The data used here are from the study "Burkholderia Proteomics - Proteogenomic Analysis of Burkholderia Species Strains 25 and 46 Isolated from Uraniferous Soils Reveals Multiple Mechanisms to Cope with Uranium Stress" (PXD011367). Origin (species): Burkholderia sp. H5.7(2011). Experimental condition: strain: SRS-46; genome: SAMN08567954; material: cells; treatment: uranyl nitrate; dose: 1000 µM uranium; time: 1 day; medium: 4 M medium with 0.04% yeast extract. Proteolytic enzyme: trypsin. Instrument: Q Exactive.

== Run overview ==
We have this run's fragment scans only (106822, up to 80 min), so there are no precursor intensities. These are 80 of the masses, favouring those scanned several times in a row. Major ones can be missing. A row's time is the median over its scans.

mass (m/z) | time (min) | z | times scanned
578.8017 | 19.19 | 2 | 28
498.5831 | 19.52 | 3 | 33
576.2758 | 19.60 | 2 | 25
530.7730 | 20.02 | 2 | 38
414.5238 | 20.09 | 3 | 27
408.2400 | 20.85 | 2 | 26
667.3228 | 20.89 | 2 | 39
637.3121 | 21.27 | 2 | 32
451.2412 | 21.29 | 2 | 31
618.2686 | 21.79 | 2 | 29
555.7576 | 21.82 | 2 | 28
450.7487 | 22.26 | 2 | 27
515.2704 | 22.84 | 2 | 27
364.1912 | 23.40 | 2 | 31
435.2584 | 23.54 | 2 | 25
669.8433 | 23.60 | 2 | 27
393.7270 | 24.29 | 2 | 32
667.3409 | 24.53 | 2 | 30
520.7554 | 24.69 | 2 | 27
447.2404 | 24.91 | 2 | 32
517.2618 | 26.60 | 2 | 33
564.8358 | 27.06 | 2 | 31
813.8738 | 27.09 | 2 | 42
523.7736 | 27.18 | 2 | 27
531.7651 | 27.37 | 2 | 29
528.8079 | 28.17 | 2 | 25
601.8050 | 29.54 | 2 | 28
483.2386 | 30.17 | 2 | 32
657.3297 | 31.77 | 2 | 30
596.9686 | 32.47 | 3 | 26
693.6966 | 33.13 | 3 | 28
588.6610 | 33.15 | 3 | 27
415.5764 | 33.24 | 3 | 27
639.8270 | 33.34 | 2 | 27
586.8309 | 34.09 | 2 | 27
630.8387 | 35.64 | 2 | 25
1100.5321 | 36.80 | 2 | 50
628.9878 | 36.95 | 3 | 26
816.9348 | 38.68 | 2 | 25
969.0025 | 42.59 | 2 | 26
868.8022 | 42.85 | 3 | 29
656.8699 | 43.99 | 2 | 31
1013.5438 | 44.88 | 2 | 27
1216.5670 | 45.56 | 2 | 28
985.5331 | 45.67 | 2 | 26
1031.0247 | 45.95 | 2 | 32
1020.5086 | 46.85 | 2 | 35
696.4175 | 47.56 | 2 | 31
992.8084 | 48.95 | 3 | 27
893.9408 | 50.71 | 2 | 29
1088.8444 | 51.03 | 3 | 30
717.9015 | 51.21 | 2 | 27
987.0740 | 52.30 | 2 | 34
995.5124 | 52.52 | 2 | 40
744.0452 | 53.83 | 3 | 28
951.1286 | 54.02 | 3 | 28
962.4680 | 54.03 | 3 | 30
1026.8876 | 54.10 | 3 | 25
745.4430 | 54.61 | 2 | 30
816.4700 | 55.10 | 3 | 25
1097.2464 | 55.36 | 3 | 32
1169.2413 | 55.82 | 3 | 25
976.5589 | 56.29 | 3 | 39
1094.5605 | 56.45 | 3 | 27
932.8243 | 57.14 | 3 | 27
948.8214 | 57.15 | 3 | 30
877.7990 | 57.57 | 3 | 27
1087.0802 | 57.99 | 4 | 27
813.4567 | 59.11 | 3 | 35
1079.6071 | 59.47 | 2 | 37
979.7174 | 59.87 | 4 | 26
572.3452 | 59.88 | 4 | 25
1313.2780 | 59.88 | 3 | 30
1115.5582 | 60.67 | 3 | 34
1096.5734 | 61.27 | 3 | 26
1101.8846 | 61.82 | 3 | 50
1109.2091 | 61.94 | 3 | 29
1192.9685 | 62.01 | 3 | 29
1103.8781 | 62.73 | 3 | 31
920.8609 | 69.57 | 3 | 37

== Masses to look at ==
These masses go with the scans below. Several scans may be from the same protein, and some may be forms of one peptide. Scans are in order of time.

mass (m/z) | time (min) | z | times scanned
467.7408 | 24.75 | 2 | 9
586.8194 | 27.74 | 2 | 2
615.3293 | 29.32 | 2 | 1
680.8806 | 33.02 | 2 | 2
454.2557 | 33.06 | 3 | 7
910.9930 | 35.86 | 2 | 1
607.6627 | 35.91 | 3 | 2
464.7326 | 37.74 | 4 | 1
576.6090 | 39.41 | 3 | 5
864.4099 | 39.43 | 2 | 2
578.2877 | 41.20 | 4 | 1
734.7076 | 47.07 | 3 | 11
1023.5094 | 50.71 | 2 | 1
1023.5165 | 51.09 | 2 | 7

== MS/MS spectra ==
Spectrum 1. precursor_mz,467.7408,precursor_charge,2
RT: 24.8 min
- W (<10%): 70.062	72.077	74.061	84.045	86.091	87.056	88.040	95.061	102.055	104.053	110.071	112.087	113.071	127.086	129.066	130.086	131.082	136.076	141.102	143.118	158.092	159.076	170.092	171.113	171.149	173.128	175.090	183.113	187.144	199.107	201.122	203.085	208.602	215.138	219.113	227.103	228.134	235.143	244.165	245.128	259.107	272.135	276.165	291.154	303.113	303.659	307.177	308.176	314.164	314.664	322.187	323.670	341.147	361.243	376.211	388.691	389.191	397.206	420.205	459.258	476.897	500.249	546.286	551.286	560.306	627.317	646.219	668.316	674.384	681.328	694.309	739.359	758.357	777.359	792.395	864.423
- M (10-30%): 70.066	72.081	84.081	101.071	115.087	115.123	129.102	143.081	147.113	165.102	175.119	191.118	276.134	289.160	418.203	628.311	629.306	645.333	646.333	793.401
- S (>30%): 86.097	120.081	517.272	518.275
Best match: AAFQVENR (prob. 99%)
Source protein: Type VI secretion system contractile sheath small subunit (DM43_6206, A0AA88ZC04, Burkholderia cepacia)
Peak identities: 120.081: immonium F, 517.272: b5, 72.081: immonium V, 115.087: a2, 645.333: y5, 143.081: b2, 418.203: b4, 289.160: y2, 175.119: y1, 101.071: immonium Q, 628.311: b6-H2O, 84.045: immonium E-H2O, 314.164: y5-H2O^2+, 272.135: b3-H2O, 102.055: immonium E, 158.092: y1-NH3, 792.395: y6, 627.317: y5-H2O, 87.056: immonium N, 112.087: immonium R-NH3, 500.249: b5-NH3

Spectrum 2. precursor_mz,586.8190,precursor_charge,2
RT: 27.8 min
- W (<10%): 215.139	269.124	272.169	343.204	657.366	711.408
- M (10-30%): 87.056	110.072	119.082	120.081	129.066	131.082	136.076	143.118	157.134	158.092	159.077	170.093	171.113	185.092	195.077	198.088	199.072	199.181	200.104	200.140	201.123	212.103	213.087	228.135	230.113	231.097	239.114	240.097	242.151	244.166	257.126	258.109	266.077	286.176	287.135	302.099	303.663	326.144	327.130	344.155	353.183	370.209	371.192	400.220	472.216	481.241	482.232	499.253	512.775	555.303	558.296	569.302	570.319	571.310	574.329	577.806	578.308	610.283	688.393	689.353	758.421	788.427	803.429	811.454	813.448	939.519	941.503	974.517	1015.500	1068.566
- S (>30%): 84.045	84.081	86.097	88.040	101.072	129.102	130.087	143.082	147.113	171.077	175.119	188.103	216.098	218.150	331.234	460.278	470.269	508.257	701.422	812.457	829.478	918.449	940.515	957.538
Best match: NTQQLQELAK (prob. 99%)
Source protein: Type VI secretion system contractile sheath small subunit (DM43_6206, A0AA88ZC04, Burkholderia cepacia)
Peak identities: 86.097: immonium L/I, 701.422: y6, 129.102: y1-H2O, 829.478: y7, 101.072: immonium Q, 188.103: a2, 147.113: y1, 218.150: y2, 216.098: b2, 84.045: immonium E-H2O, 84.081: immonium K-NH3, 957.538: y8, 812.457: y7-NH3, 940.515: y8-NH3, 460.278: y4, 470.269: y8-H2O^2+, 331.234: y3, 130.087: y1-NH3, 198.088: b2-H2O, 240.097: internal-QE-H2O, 230.113: internal-TQ, 87.056: a1, 571.310: y5-NH3, 326.144: b3-H2O, 353.183: internal-LQE-H2O, 371.192: internal-LQE, 499.253: internal-QLQE, 212.103: internal-TQ-H2O, 578.308: p-NH3^2+, 344.155: b3, 327.130: b3-NH3, 257.126: internal-QQ, 201.123: y2-NH3, 200.140: y2-H2O, 242.151: internal-QL, 258.109: internal-QE, 472.216: b4, 199.072: b2-NH3, 939.519: y8-H2O, 370.209: internal-QQL

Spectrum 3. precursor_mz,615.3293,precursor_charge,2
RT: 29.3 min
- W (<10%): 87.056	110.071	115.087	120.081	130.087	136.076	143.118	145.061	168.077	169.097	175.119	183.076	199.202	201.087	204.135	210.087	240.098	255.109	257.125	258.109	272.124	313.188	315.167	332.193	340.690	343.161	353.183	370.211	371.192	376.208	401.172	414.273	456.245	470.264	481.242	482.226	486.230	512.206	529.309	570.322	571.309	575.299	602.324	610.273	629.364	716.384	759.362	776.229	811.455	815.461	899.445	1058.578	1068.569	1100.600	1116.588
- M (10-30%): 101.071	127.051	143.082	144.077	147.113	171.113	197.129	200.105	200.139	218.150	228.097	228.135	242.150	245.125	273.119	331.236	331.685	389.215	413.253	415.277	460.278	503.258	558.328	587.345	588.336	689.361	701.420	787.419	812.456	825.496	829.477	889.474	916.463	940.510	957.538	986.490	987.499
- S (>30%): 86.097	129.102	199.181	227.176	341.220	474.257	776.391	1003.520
Relative to scan 2, the neutral mass is about 57.02 Da heavier. The peaks in common include that scan's y1, y2, y3, y4, y6, y7 and y8. Shifted by that mass: that scan's b2 to 273.119, b3 to 401.172.
Best match: (+57.02)-NTQQLQELAK (prob. 85%)
Source protein: Type VI secretion system contractile sheath small subunit (DM43_6206, A0AA88ZC04, Burkholderia cepacia)
Peak identities: 86.097: immonium L/I, 129.102: y1-H2O, 701.420: y6, 200.139: y2-H2O, 829.477: y7, 588.336: y5, 957.538: y8, 147.113: y1, 273.119: b2, 940.510: y8-NH3, 218.150: y2, 460.278: y4, 812.456: y7-NH3, 245.125: a2, 101.071: immonium Q, 144.077: a1, 331.236: y3, 371.192: internal-LQE, 130.087: y1-NH3, 255.109: b2-H2O, 570.322: y5-H2O, 571.309: y5-NH3, 87.056: immonium N, 353.183: internal-LQE-H2O, 1058.578: y9, 470.264: y8-H2O^2+, 811.455: y7-H2O, 370.211: internal-QQL, 512.206: b4-NH3, 401.172: b3

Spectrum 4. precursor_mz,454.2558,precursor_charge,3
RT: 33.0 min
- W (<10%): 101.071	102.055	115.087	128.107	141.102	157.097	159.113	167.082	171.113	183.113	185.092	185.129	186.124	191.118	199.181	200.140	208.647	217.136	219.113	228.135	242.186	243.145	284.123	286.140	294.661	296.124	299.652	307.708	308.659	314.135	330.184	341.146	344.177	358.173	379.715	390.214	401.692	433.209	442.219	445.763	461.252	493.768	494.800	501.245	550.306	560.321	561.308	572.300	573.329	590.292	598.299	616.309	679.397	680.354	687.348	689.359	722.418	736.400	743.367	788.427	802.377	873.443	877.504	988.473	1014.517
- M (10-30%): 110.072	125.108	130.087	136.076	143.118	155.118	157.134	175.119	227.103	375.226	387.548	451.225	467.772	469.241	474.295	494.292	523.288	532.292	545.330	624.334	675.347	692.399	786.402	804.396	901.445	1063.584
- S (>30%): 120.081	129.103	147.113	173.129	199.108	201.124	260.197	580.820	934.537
Best match: LSPEGGKFAVDLK (prob. 99%)
Source protein: Type VI secretion system contractile sheath small subunit (DM43_6206, A0AA88ZC04, Burkholderia cepacia)
Peak identities: 260.197: y2, 129.103: y1-H2O, 173.129: a2, 147.113: y1, 580.820: y11^2+, 201.124: b2, 199.108: internal-PE-CO, 120.081: immonium F, 934.537: y9, 227.103: internal-PE, 130.087: y1-NH3, 387.548: y11^3+, 545.330: y5, 692.399: y6, 1063.584: y10, 375.226: y3, 467.772: y9^2+, 532.292: y10^2+, 624.334: y12^2+, 469.241: internal-PEGGK, 143.118: internal-AV-CO, 474.295: y4, 523.288: y10-H2O^2+, 242.186: y2-H2O, 185.092: internal-SP, 157.097: internal-SP-CO, 102.055: immonium E, 341.146: internal-PEGG, 186.124: internal-GK, 284.123: internal-PEG, 286.140: internal-AVD, 219.113: internal-FA, 433.209: internal-FAVD, 183.113: b2-H2O, 243.145: internal-GGK, 493.768: b10^2+, 171.113: internal-AV, 314.135: internal-SPE, 616.309: internal-PEGGKF, 390.214: internal-GGKF, 191.118: internal-FA-CO, 167.082: internal-SP-H2O, 296.124: internal-SPE-H2O

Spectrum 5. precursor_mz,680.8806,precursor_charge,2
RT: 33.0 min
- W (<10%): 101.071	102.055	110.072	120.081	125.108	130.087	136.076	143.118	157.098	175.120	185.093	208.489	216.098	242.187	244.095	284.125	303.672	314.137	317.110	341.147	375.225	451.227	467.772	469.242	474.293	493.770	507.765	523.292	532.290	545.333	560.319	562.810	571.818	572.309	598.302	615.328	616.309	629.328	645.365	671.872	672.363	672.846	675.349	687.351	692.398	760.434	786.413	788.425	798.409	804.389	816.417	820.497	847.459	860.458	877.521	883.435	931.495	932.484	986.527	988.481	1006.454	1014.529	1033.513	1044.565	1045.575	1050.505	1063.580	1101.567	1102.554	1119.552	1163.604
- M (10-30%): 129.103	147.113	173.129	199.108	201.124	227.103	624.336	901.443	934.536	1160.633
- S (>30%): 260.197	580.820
The same neutral mass as scan 4, at another charge and at about the same time. The peaks in common include scan 4's y5, y6, y9, y9^2+, y10, y10^2+, y11^2+ and y12^2+.
Best match: LSPEGGKFAVDLK (prob. 99%)
Source protein: Type VI secretion system contractile sheath small subunit (DM43_6206, A0AA88ZC04, Burkholderia cepacia)
Peak identities: 580.820: y11^2+, 260.197: y2, 934.536: y9, 624.336: y12^2+, 147.113: y1, 129.103: y1-H2O, 227.103: internal-PE, 1160.633: y11, 173.129: a2, 199.108: internal-PE-CO, 201.124: b2, 1063.580: y10, 532.290: y10^2+, 692.398: y6, 130.087: y1-NH3, 375.225: y3, 469.242: internal-PEGGK, 1101.567: b11, 467.772: y9^2+, 672.363: p-NH3^2+, 877.521: y8, 242.187: y2-H2O, 545.333: y5, 671.872: p-H2O^2+, 284.125: internal-PEG, 571.818: y11-H2O^2+, 523.292: y10-H2O^2+, 1045.575: y10-H2O, 572.309: y11-NH3^2+, 474.293: y4, 157.098: internal-SP-CO, 986.527: b10, 493.770: b10^2+, 616.309: internal-PEGGKF, 185.093: internal-SP, 820.497: y7, 314.137: internal-SPE, 341.147: internal-PEGG, 615.328: y12-H2O^2+, 244.095: internal-EGG, 120.081: immonium F, 798.409: b8-H2O, 102.055: immonium E

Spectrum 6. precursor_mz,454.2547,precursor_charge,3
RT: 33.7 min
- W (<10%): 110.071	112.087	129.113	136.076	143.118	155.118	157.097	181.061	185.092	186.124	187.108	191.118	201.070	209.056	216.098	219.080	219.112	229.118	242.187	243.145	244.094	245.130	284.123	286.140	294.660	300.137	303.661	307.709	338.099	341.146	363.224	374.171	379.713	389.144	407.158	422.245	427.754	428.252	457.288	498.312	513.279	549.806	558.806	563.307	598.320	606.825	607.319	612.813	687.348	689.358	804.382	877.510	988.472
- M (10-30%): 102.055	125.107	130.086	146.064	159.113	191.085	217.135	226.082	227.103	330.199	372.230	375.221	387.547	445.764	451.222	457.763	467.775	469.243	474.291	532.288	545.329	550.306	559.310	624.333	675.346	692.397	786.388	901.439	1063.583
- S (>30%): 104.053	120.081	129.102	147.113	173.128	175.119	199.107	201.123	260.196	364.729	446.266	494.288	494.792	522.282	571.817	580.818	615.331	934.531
The same precursor as scan 4. Recurring here: that scan's y6, y9, y9^2+, y10, y10^2+, y11^2+, y11^3+ and y12^2+.
Best match: LSPEGGKFAVDLK (prob. 99%)
Source protein: Type VI secretion system contractile sheath small subunit (DM43_6206, A0AA88ZC04, Burkholderia cepacia)
Peak identities: 260.196: y2, 129.102: y1-H2O, 173.128: a2, 615.331: y12-H2O^2+, 580.818: y11^2+, 147.113: y1, 201.123: b2, 571.817: y11-H2O^2+, 120.081: immonium F, 934.531: y9, 130.086: y1-NH3, 102.055: immonium E, 387.547: y11^3+, 545.329: y5, 692.397: y6, 532.288: y10^2+, 624.333: y12^2+, 467.775: y9^2+, 1063.583: y10, 375.221: y3, 226.082: internal-EGG-H2O, 474.291: y4, 469.243: internal-PEGGK, 242.187: y2-H2O, 244.094: internal-EGG, 341.146: internal-PEGG, 243.145: internal-GGK, 284.123: internal-PEG, 286.140: internal-AVD, 877.510: y8

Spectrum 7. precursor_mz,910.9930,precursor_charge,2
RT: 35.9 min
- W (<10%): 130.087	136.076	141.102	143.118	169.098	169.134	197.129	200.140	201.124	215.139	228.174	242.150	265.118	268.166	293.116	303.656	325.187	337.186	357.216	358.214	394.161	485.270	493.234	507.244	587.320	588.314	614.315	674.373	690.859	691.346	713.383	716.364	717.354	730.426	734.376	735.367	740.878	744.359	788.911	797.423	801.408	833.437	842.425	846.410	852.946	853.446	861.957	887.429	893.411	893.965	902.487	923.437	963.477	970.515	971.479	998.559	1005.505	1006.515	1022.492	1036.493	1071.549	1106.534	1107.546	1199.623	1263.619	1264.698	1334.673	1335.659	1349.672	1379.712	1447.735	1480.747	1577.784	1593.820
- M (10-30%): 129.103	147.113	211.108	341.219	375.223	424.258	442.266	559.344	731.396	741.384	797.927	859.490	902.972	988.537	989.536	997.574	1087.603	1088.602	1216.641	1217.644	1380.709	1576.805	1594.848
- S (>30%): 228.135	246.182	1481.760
Best match: VQLTYEVEKGDAIEVK (prob. 99%)
Source protein: Type VI secretion system contractile sheath small subunit (DM43_6206, A0AA88ZC04, Burkholderia cepacia)
Peak identities: 228.135: b2, 246.182: y2, 147.113: y1, 341.219: b3, 129.103: y1-H2O, 731.396: y7, 211.108: b2-NH3, 1216.641: y11, 859.490: y8, 988.537: y9, 1087.603: y10, 442.266: b4, 559.344: y5, 375.223: y3, 1576.805: y14-NH3, 424.258: b4-H2O, 357.216: y3-H2O, 130.087: y1-NH3, 853.446: y15-NH3^2+ iso1, 1379.712: y12, 136.076: immonium Y, 215.139: internal-LT, 242.150: internal-QL, 797.423: y14^2+, 197.129: internal-LT-H2O, 734.376: b6, 713.383: y7-H2O, 852.946: y15-NH3^2+, 394.161: internal-TYE, 717.354: b6-NH3, 1480.747: y13, 200.140: a2, 1199.623: y11-NH3, 788.911: y14-NH3^2+, 507.244: internal-LTYE, 587.320: b5-H2O, 716.364: b6-H2O, 293.116: internal-YE, 740.878: y13^2+, 493.234: internal-TYEV, 970.515: y9-H2O, 674.373: y6, 1593.820: y14, 833.437: b7, 265.118: internal-TY

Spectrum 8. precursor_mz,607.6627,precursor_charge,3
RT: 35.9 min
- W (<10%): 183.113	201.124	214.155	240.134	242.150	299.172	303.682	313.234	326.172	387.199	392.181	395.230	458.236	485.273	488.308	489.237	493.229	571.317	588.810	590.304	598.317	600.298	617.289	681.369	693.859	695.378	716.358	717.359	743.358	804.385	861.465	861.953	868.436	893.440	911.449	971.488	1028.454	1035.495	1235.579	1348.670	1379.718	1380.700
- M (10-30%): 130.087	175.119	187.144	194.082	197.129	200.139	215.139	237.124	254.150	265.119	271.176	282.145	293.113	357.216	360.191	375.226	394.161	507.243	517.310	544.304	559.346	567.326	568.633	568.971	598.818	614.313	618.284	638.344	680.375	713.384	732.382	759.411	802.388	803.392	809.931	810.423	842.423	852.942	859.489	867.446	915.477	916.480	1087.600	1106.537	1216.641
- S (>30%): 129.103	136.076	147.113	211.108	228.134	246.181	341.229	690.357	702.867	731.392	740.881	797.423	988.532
The same neutral mass as scan 7, in a different charge state and at about the same time. Recurring here: scan 7's y7, y8, y9, y10, y11, y12, y13^2+ and y14^2+.
Best match: VQLTYEVEKGDAIEVK (prob. 99%)
Source protein: Type VI secretion system contractile sheath small subunit (DM43_6206, A0AA88ZC04, Burkholderia cepacia)
Peak identities: 228.134: b2, 797.423: y14^2+, 246.181: y2, 211.108: b2-NH3, 740.881: y13^2+, 731.392: y7, 136.076: immonium Y, 147.113: y1, 129.103: y1-H2O, 988.532: y9, 690.357: y12^2+, 859.489: y8, 1087.600: y10, 237.124: internal-TY-CO, 852.942: y15-NH3^2+, 394.161: internal-TYE, 265.119: internal-TY, 559.346: y5, 1216.641: y11, 293.113: internal-YE, 130.087: y1-NH3, 357.216: y3-H2O, 215.139: internal-LT, 507.243: internal-LTYE, 187.144: internal-LT-CO, 200.139: a2, 544.304: y10^2+, 375.226: y3, 197.129: internal-LT-H2O, 713.384: y7-H2O, 1379.718: y12, 214.155: internal-QL-CO, 716.358: b6-H2O, 392.181: internal-YEV, 242.150: internal-QL, 493.229: internal-TYEV, 488.308: y4

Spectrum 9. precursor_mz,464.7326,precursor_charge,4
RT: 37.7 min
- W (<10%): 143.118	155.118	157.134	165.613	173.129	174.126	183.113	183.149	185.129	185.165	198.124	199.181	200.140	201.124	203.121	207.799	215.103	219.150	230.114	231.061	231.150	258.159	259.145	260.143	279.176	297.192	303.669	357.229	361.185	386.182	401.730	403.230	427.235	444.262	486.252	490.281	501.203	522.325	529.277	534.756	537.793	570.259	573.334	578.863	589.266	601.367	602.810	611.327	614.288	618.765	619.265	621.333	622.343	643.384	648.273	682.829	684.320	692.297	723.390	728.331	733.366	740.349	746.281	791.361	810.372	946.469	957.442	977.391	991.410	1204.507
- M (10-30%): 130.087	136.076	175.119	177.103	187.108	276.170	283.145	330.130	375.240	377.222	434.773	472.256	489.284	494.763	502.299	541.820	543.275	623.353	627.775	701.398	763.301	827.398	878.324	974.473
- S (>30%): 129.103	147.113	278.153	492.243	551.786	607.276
Best match: KFVNIDRDNFDDVMK (prob. 99%)
Source protein: Type VI secretion system contractile sheath small subunit (DM43_6206, A0AA88ZC04, Burkholderia cepacia)
Peak identities: 129.103: y1-H2O, 278.153: y2, 147.113: y1, 551.786: b9^2+, 607.276: y5, 492.243: y4, 472.256: b4-NH3, 130.087: y1-NH3, 543.275: b9-NH3^2+, 377.222: y3, 627.775: y10^2+, 489.284: b4, 375.240: b3, 330.130: internal-DDV, 494.763: b8^2+, 276.170: b2, 260.143: y2-H2O, 357.229: b3-H2O, 501.203: internal-DRDN, 486.252: b8-NH3^2+, 570.259: y9^2+, 684.320: y11^2+, 619.265: y10-NH3^2+, 361.185: internal-FVN, 589.266: y5-H2O, 258.159: b2-H2O, 259.145: b2-NH3, 682.829: b11^2+, 618.765: y10-H2O^2+, 740.349: b12^2+
Looks chimeric with: ADDKFDVVVLDR (3+), giving 175.119: y1, 403.230: y3, 502.299: y4, 601.367: y5, 791.361: b7

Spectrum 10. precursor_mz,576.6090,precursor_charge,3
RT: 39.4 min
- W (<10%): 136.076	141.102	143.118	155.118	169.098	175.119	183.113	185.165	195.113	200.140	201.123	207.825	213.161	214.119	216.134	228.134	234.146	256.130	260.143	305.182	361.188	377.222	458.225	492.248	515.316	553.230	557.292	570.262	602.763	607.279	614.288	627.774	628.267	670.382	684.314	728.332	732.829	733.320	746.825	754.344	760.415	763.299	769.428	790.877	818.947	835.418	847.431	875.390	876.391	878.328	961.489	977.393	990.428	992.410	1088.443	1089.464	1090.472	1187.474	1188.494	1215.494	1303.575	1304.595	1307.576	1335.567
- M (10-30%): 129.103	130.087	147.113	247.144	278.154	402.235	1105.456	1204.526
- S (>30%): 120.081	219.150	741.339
Against scan 9, the neutral mass is about 128.10 Da lighter. Recurring here: scan 9's y1, y2, y3, y4, y5, y9^2+, y10^2+ and y11^2+. Moved by the same mass: that scan's b3 to 247.144 (b2 here), b4 to 361.188 (b3 here).
Best match: FVNIDRDNFDDVMK (prob. 99%)
Source protein: Type VI secretion system contractile sheath small subunit (DM43_6206, A0AA88ZC04, Burkholderia cepacia)
Peak identities: 120.081: immonium F, 219.150: a2, 741.339: y12^2+, 129.103: y1-H2O, 147.113: y1, 278.154: y2, 130.087: y1-NH3, 247.144: b2, 200.140: internal-NI-CO, 790.877: y13^2+, 377.222: y3, 492.248: y4, 684.314: y11^2+, 627.774: y10^2+, 570.262: y9^2+, 732.829: y12-NH3^2+, 260.143: y2-H2O, 228.134: internal-NI, 361.188: b3, 607.279: y5, 214.119: internal-VN, 754.344: y6
Looks chimeric with: LVDDKVVAVVGHLNSGTSIPASK (4+), giving 213.161: b2, 234.146: y2, 305.182: y3, 402.235: y4, 515.316: y5, 670.382: b6

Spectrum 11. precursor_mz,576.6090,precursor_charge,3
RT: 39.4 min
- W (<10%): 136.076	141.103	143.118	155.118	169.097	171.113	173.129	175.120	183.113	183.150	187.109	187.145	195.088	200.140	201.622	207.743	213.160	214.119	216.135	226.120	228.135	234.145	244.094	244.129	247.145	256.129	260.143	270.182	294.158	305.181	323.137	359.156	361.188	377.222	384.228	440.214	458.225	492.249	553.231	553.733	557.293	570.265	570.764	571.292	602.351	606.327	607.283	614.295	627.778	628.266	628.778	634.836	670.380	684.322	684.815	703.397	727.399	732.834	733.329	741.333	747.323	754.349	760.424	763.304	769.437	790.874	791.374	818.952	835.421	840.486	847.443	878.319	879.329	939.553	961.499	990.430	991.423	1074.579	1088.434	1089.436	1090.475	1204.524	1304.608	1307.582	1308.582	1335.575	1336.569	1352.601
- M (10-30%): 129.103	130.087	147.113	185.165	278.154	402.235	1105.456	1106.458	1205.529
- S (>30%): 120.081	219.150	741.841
The same precursor as scan 10 and at about the same time. The peaks in common include that scan's y4, y5, y6, y9^2+, y10^2+, y11^2+, y12^2+ and y13^2+.
Best match: FVNIDRDNFDDVMK (prob. 99%)
Source protein: Type VI secretion system contractile sheath small subunit (DM43_6206, A0AA88ZC04, Burkholderia cepacia)
Peak identities: 120.081: immonium F, 219.150: a2, 129.103: y1-H2O, 147.113: y1, 278.154: y2, 130.087: y1-NH3, 247.145: b2, 741.333: y12^2+, 200.140: internal-NI-CO, 377.222: y3, 492.249: y4, 228.135: internal-NI, 260.143: y2-H2O, 361.188: b3, 684.322: y11^2+, 214.119: internal-VN, 732.834: y12-NH3^2+, 571.292: b5-H2O, 790.874: y13^2+, 570.265: y9^2+, 727.399: b6-H2O, 627.778: y10^2+, 607.283: y5, 754.349: y6
Looks chimeric with: LVDDKVVAVVGHLNSGTSIPASK (4+), giving 213.160: b2, 234.145: y2, 305.181: y3, 402.235: y4, 602.351: y6, 670.380: b6, 703.397: y7, 760.424: y8, 840.486: b8, 939.553: b9, 961.499: y10, 1074.579: y11

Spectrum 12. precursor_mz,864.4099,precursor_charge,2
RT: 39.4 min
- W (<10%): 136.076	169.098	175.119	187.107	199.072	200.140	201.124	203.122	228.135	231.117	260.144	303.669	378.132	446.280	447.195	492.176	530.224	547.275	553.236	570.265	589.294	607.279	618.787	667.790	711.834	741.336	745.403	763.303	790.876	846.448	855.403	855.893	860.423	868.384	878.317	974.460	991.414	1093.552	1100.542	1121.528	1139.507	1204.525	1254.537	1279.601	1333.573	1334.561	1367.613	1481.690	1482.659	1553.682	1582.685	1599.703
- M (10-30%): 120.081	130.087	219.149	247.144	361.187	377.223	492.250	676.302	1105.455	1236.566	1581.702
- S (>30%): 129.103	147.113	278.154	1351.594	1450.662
The same neutral mass as scan 10, at another charge and at about the same time. Recurring here: that scan's y1, y2, y3, y4, y5, y9^2+, y12^2+ and y13^2+.
Best match: FVNIDRDNFDDVMK (prob. 99%)
Source protein: Type VI secretion system contractile sheath small subunit (DM43_6206, A0AA88ZC04, Burkholderia cepacia)
Peak identities: 1351.594: b11, 278.154: y2, 147.113: y1, 1450.662: b12, 129.103: y1-H2O, 219.149: a2, 120.081: immonium F, 1236.566: b10, 1581.702: b13, 130.087: y1-NH3, 492.250: y4, 676.302: b11^2+, 247.144: b2, 377.223: y3, 361.187: b3, 860.423: b7, 855.893: p-NH3^2+, 260.144: y2-H2O, 855.403: p-H2O^2+, 1481.690: y12, 974.460: b8, 1139.507: y9, 1121.528: b9, 741.336: y12^2+, 1254.537: y10, 200.140: internal-NI-CO, 570.265: y9^2+, 607.279: y5, 868.384: y7, 618.787: b10^2+, 1334.561: b11-NH3, 790.876: y13^2+, 589.294: b5, 745.403: b6, 378.132: internal-FDD, 1367.613: y11, 228.135: internal-NI, 1093.552: a9, 667.790: b11-NH3^2+, 492.176: internal-DNFD, 1333.573: b11-H2O, 203.122: internal-VM-CO, 231.117: internal-VM

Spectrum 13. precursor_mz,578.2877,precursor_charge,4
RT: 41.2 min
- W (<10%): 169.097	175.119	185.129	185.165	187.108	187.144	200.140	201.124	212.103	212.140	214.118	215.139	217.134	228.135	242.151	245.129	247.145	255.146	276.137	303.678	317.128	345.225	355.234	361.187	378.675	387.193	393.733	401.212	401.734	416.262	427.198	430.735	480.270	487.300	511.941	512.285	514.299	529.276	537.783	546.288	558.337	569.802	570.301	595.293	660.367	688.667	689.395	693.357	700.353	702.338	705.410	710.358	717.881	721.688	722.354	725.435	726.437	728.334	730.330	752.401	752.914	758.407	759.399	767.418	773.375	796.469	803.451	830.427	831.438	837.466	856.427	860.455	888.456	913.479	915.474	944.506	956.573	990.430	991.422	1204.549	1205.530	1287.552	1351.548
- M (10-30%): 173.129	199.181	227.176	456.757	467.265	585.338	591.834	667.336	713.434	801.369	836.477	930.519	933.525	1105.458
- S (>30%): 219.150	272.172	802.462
Against scan 12, this peptide measures about 582.32 Da heavier. Shared peaks include scan 12's b2 and b3. Shifted by that mass: that scan's y2 to 860.455 (y7 here).
Best match: FVNIDRDNFDDVM(+15.99)KAIEPR (prob. 99%)
Source protein: Type VI secretion system contractile sheath small subunit (DM43_6206, A0AA88ZC04, Burkholderia cepacia)
Peak identities: 219.150: a2, 272.172: y2, 585.338: y5, 713.434: y6, 247.145: b2, 514.299: y4, 175.119: y1, 688.667: y17^3+, 796.469: y7-CH4SO, 480.270: y8^2+, 860.455: y7, 401.212: y3, 529.276: y9-NH3^2+, 430.735: y7^2+, 255.146: y2-NH3, 361.187: b3, 537.783: y9^2+, 721.688: y18^3+, 595.293: y10^2+

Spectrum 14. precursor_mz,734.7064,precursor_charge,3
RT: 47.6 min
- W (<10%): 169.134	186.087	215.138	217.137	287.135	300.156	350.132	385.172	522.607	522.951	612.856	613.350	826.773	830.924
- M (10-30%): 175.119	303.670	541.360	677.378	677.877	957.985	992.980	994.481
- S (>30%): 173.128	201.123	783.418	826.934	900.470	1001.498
Best match: SLSDFSPDEVVEQVEPLRR (prob. 99%)
Source protein: Type VI secretion system contractile sheath small subunit (DM43_6206, A0AA88ZC04, Burkholderia cepacia) (or a close relative)
Peak identities: 173.128: a2, 1001.498: y17^2+, 783.418: y13^2+, 826.934: y14^2+, 900.470: y15^2+, 201.123: b2, 957.985: y16^2+, 677.877: y11^2+ iso1, 677.378: y11^2+, 175.119: y1, 541.360: y4, 992.980: y17-NH3^2+, 385.172: b4-H2O, 612.856: y10^2+, 350.132: internal-SDF

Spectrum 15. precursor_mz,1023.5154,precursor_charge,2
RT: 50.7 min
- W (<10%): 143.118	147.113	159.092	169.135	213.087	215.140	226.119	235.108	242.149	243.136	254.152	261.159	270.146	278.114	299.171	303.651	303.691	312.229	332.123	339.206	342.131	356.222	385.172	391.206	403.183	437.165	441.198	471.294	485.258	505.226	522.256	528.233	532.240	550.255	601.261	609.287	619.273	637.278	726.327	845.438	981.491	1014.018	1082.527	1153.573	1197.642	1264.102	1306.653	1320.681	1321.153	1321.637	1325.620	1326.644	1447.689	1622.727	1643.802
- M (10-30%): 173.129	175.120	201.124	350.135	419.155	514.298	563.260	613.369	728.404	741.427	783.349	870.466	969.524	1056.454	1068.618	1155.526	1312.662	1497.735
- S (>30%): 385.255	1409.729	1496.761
Best match: SLSDFSPDEVVEQVEPLR (prob. 90%)
Source protein: Type VI secretion system contractile sheath small subunit (DM43_6206, A0AA88ZC04, Burkholderia cepacia) (or a close relative)
Peak identities: 1409.729: y12, 1496.761: y13, 385.255: y3, 969.524: y8, 870.466: y7, 514.298: y4, 173.129: a2, 201.124: b2, 741.427: y6, 1068.618: y9, 350.135: internal-SDF, 1312.662: y11, 175.120: y1, 613.369: y5, 1197.642: y10, 441.198: internal-PDEV, 385.172: b4-H2O, 522.256: a5, 403.183: b4, 550.255: b5, 532.240: b5-H2O, 637.278: b6, 619.273: b6-H2O, 437.165: internal-SDFS, 1643.802: y14, 235.108: internal-FS, 270.146: b3-H2O, 609.287: a6, 213.087: internal-PD, 342.131: internal-PDE, 332.123: internal-SDF-H2O

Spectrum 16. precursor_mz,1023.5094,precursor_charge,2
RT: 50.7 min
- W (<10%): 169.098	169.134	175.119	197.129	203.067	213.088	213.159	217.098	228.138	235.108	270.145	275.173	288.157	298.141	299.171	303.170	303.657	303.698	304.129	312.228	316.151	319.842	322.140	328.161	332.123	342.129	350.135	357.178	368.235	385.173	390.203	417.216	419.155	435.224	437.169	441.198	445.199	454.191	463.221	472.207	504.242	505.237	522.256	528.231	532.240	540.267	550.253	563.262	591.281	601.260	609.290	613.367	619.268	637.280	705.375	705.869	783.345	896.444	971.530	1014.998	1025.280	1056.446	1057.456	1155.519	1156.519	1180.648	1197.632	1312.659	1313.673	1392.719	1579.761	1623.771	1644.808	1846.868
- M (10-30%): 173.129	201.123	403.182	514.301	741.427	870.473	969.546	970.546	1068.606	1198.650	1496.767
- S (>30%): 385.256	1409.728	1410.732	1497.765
Same precursor as scan 15 and at about the same time. Shared peaks include that scan's y6, y7, y8, y9, y10, y11, y12 and y13.
Best match: SLSDFSPDEVVEQVEPLR (prob. 99%)
Source protein: Type VI secretion system contractile sheath small subunit (DM43_6206, A0AA88ZC04, Burkholderia cepacia) (or a close relative)
Peak identities: 1409.728: y12, 385.256: y3, 173.129: a2, 970.546: y8 iso1, 201.123: b2, 870.473: y7, 969.546: y8, 514.301: y4, 741.427: y6, 1496.767: y13, 1068.606: y9, 403.182: b4, 175.119: y1, 385.173: b4-H2O, 437.169: internal-SDFS, 613.367: y5, 350.135: internal-SDF, 342.129: internal-PDE, 532.240: b5-H2O, 441.198: internal-PDEV, 619.268: b6-H2O, 637.280: b6, 522.256: a5, 235.108: internal-FS, 1197.632: y10, 288.157: b3, 270.145: b3-H2O, 203.067: internal-SD, 316.151: internal-LSD, 1312.659: y11, 540.267: internal-PDEVV, 705.375: y12^2+, 332.123: internal-SDF-H2O, 1392.719: y12-NH3, 357.178: internal-VEQ, 609.290: a6, 1014.998: p-NH3^2+, 550.253: b5, 368.235: y3-NH3, 217.098: internal-FS-H2O, 298.141: internal-LSD-H2O, 463.221: internal-LSDF, 213.088: internal-PD

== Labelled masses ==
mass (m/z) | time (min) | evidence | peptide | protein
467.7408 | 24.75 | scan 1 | AAFQVENR | Type VI secretion system contractile sheath small subunit (A0AA88ZC04)
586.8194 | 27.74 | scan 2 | NTQQLQELAK | Type VI secretion system contractile sheath small subunit (A0AA88ZC04)
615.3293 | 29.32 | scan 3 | (+57.02)-NTQQLQELAK | Type VI secretion system contractile sheath small subunit (A0AA88ZC04)
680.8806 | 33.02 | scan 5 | LSPEGGKFAVDLK | Type VI secretion system contractile sheath small subunit (A0AA88ZC04)
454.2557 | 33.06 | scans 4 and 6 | LSPEGGKFAVDLK | Type VI secretion system contractile sheath small subunit (A0AA88ZC04)
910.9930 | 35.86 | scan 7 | VQLTYEVEKGDAIEVK | Type VI secretion system contractile sheath small subunit (A0AA88ZC04)
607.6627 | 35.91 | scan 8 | VQLTYEVEKGDAIEVK | Type VI secretion system contractile sheath small subunit (A0AA88ZC04)
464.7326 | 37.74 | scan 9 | KFVNIDRDNFDDVMK | Type VI secretion system contractile sheath small subunit (A0AA88ZC04)
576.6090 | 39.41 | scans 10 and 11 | FVNIDRDNFDDVMK | Type VI secretion system contractile sheath small subunit (A0AA88ZC04)
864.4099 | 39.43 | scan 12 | FVNIDRDNFDDVMK | Type VI secretion system contractile sheath small subunit (A0AA88ZC04)
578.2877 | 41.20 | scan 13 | FVNIDRDNFDDVM(+15.99)KAIEPR | Type VI secretion system contractile sheath small subunit (A0AA88ZC04)
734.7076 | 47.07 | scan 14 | SLSDFSPDEVVEQVEPLRR | Type VI secretion system contractile sheath small subunit (A0AA88ZC04) (or a close relative)
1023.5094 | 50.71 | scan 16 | SLSDFSPDEVVEQVEPLR | Type VI secretion system contractile sheath small subunit (A0AA88ZC04) (or a close relative)
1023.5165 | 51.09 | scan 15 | SLSDFSPDEVVEQVEPLR | Type VI secretion system contractile sheath small subunit (A0AA88ZC04) (or a close relative)

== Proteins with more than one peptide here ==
- Scans 1, 2, 3, 4, 5, 6, 7, 8, 9, 10, 11, 12, 13, 14, 15 and 16: 9 peptides of Type VI secretion system contractile sheath small subunit (DM43_6206, A0AA88ZC04, Burkholderia cepacia). These scans cover residues 19-34, 61-101, 104-122 and 153-162 of its 171 residues. 2 of the peptides could also come from a close relative.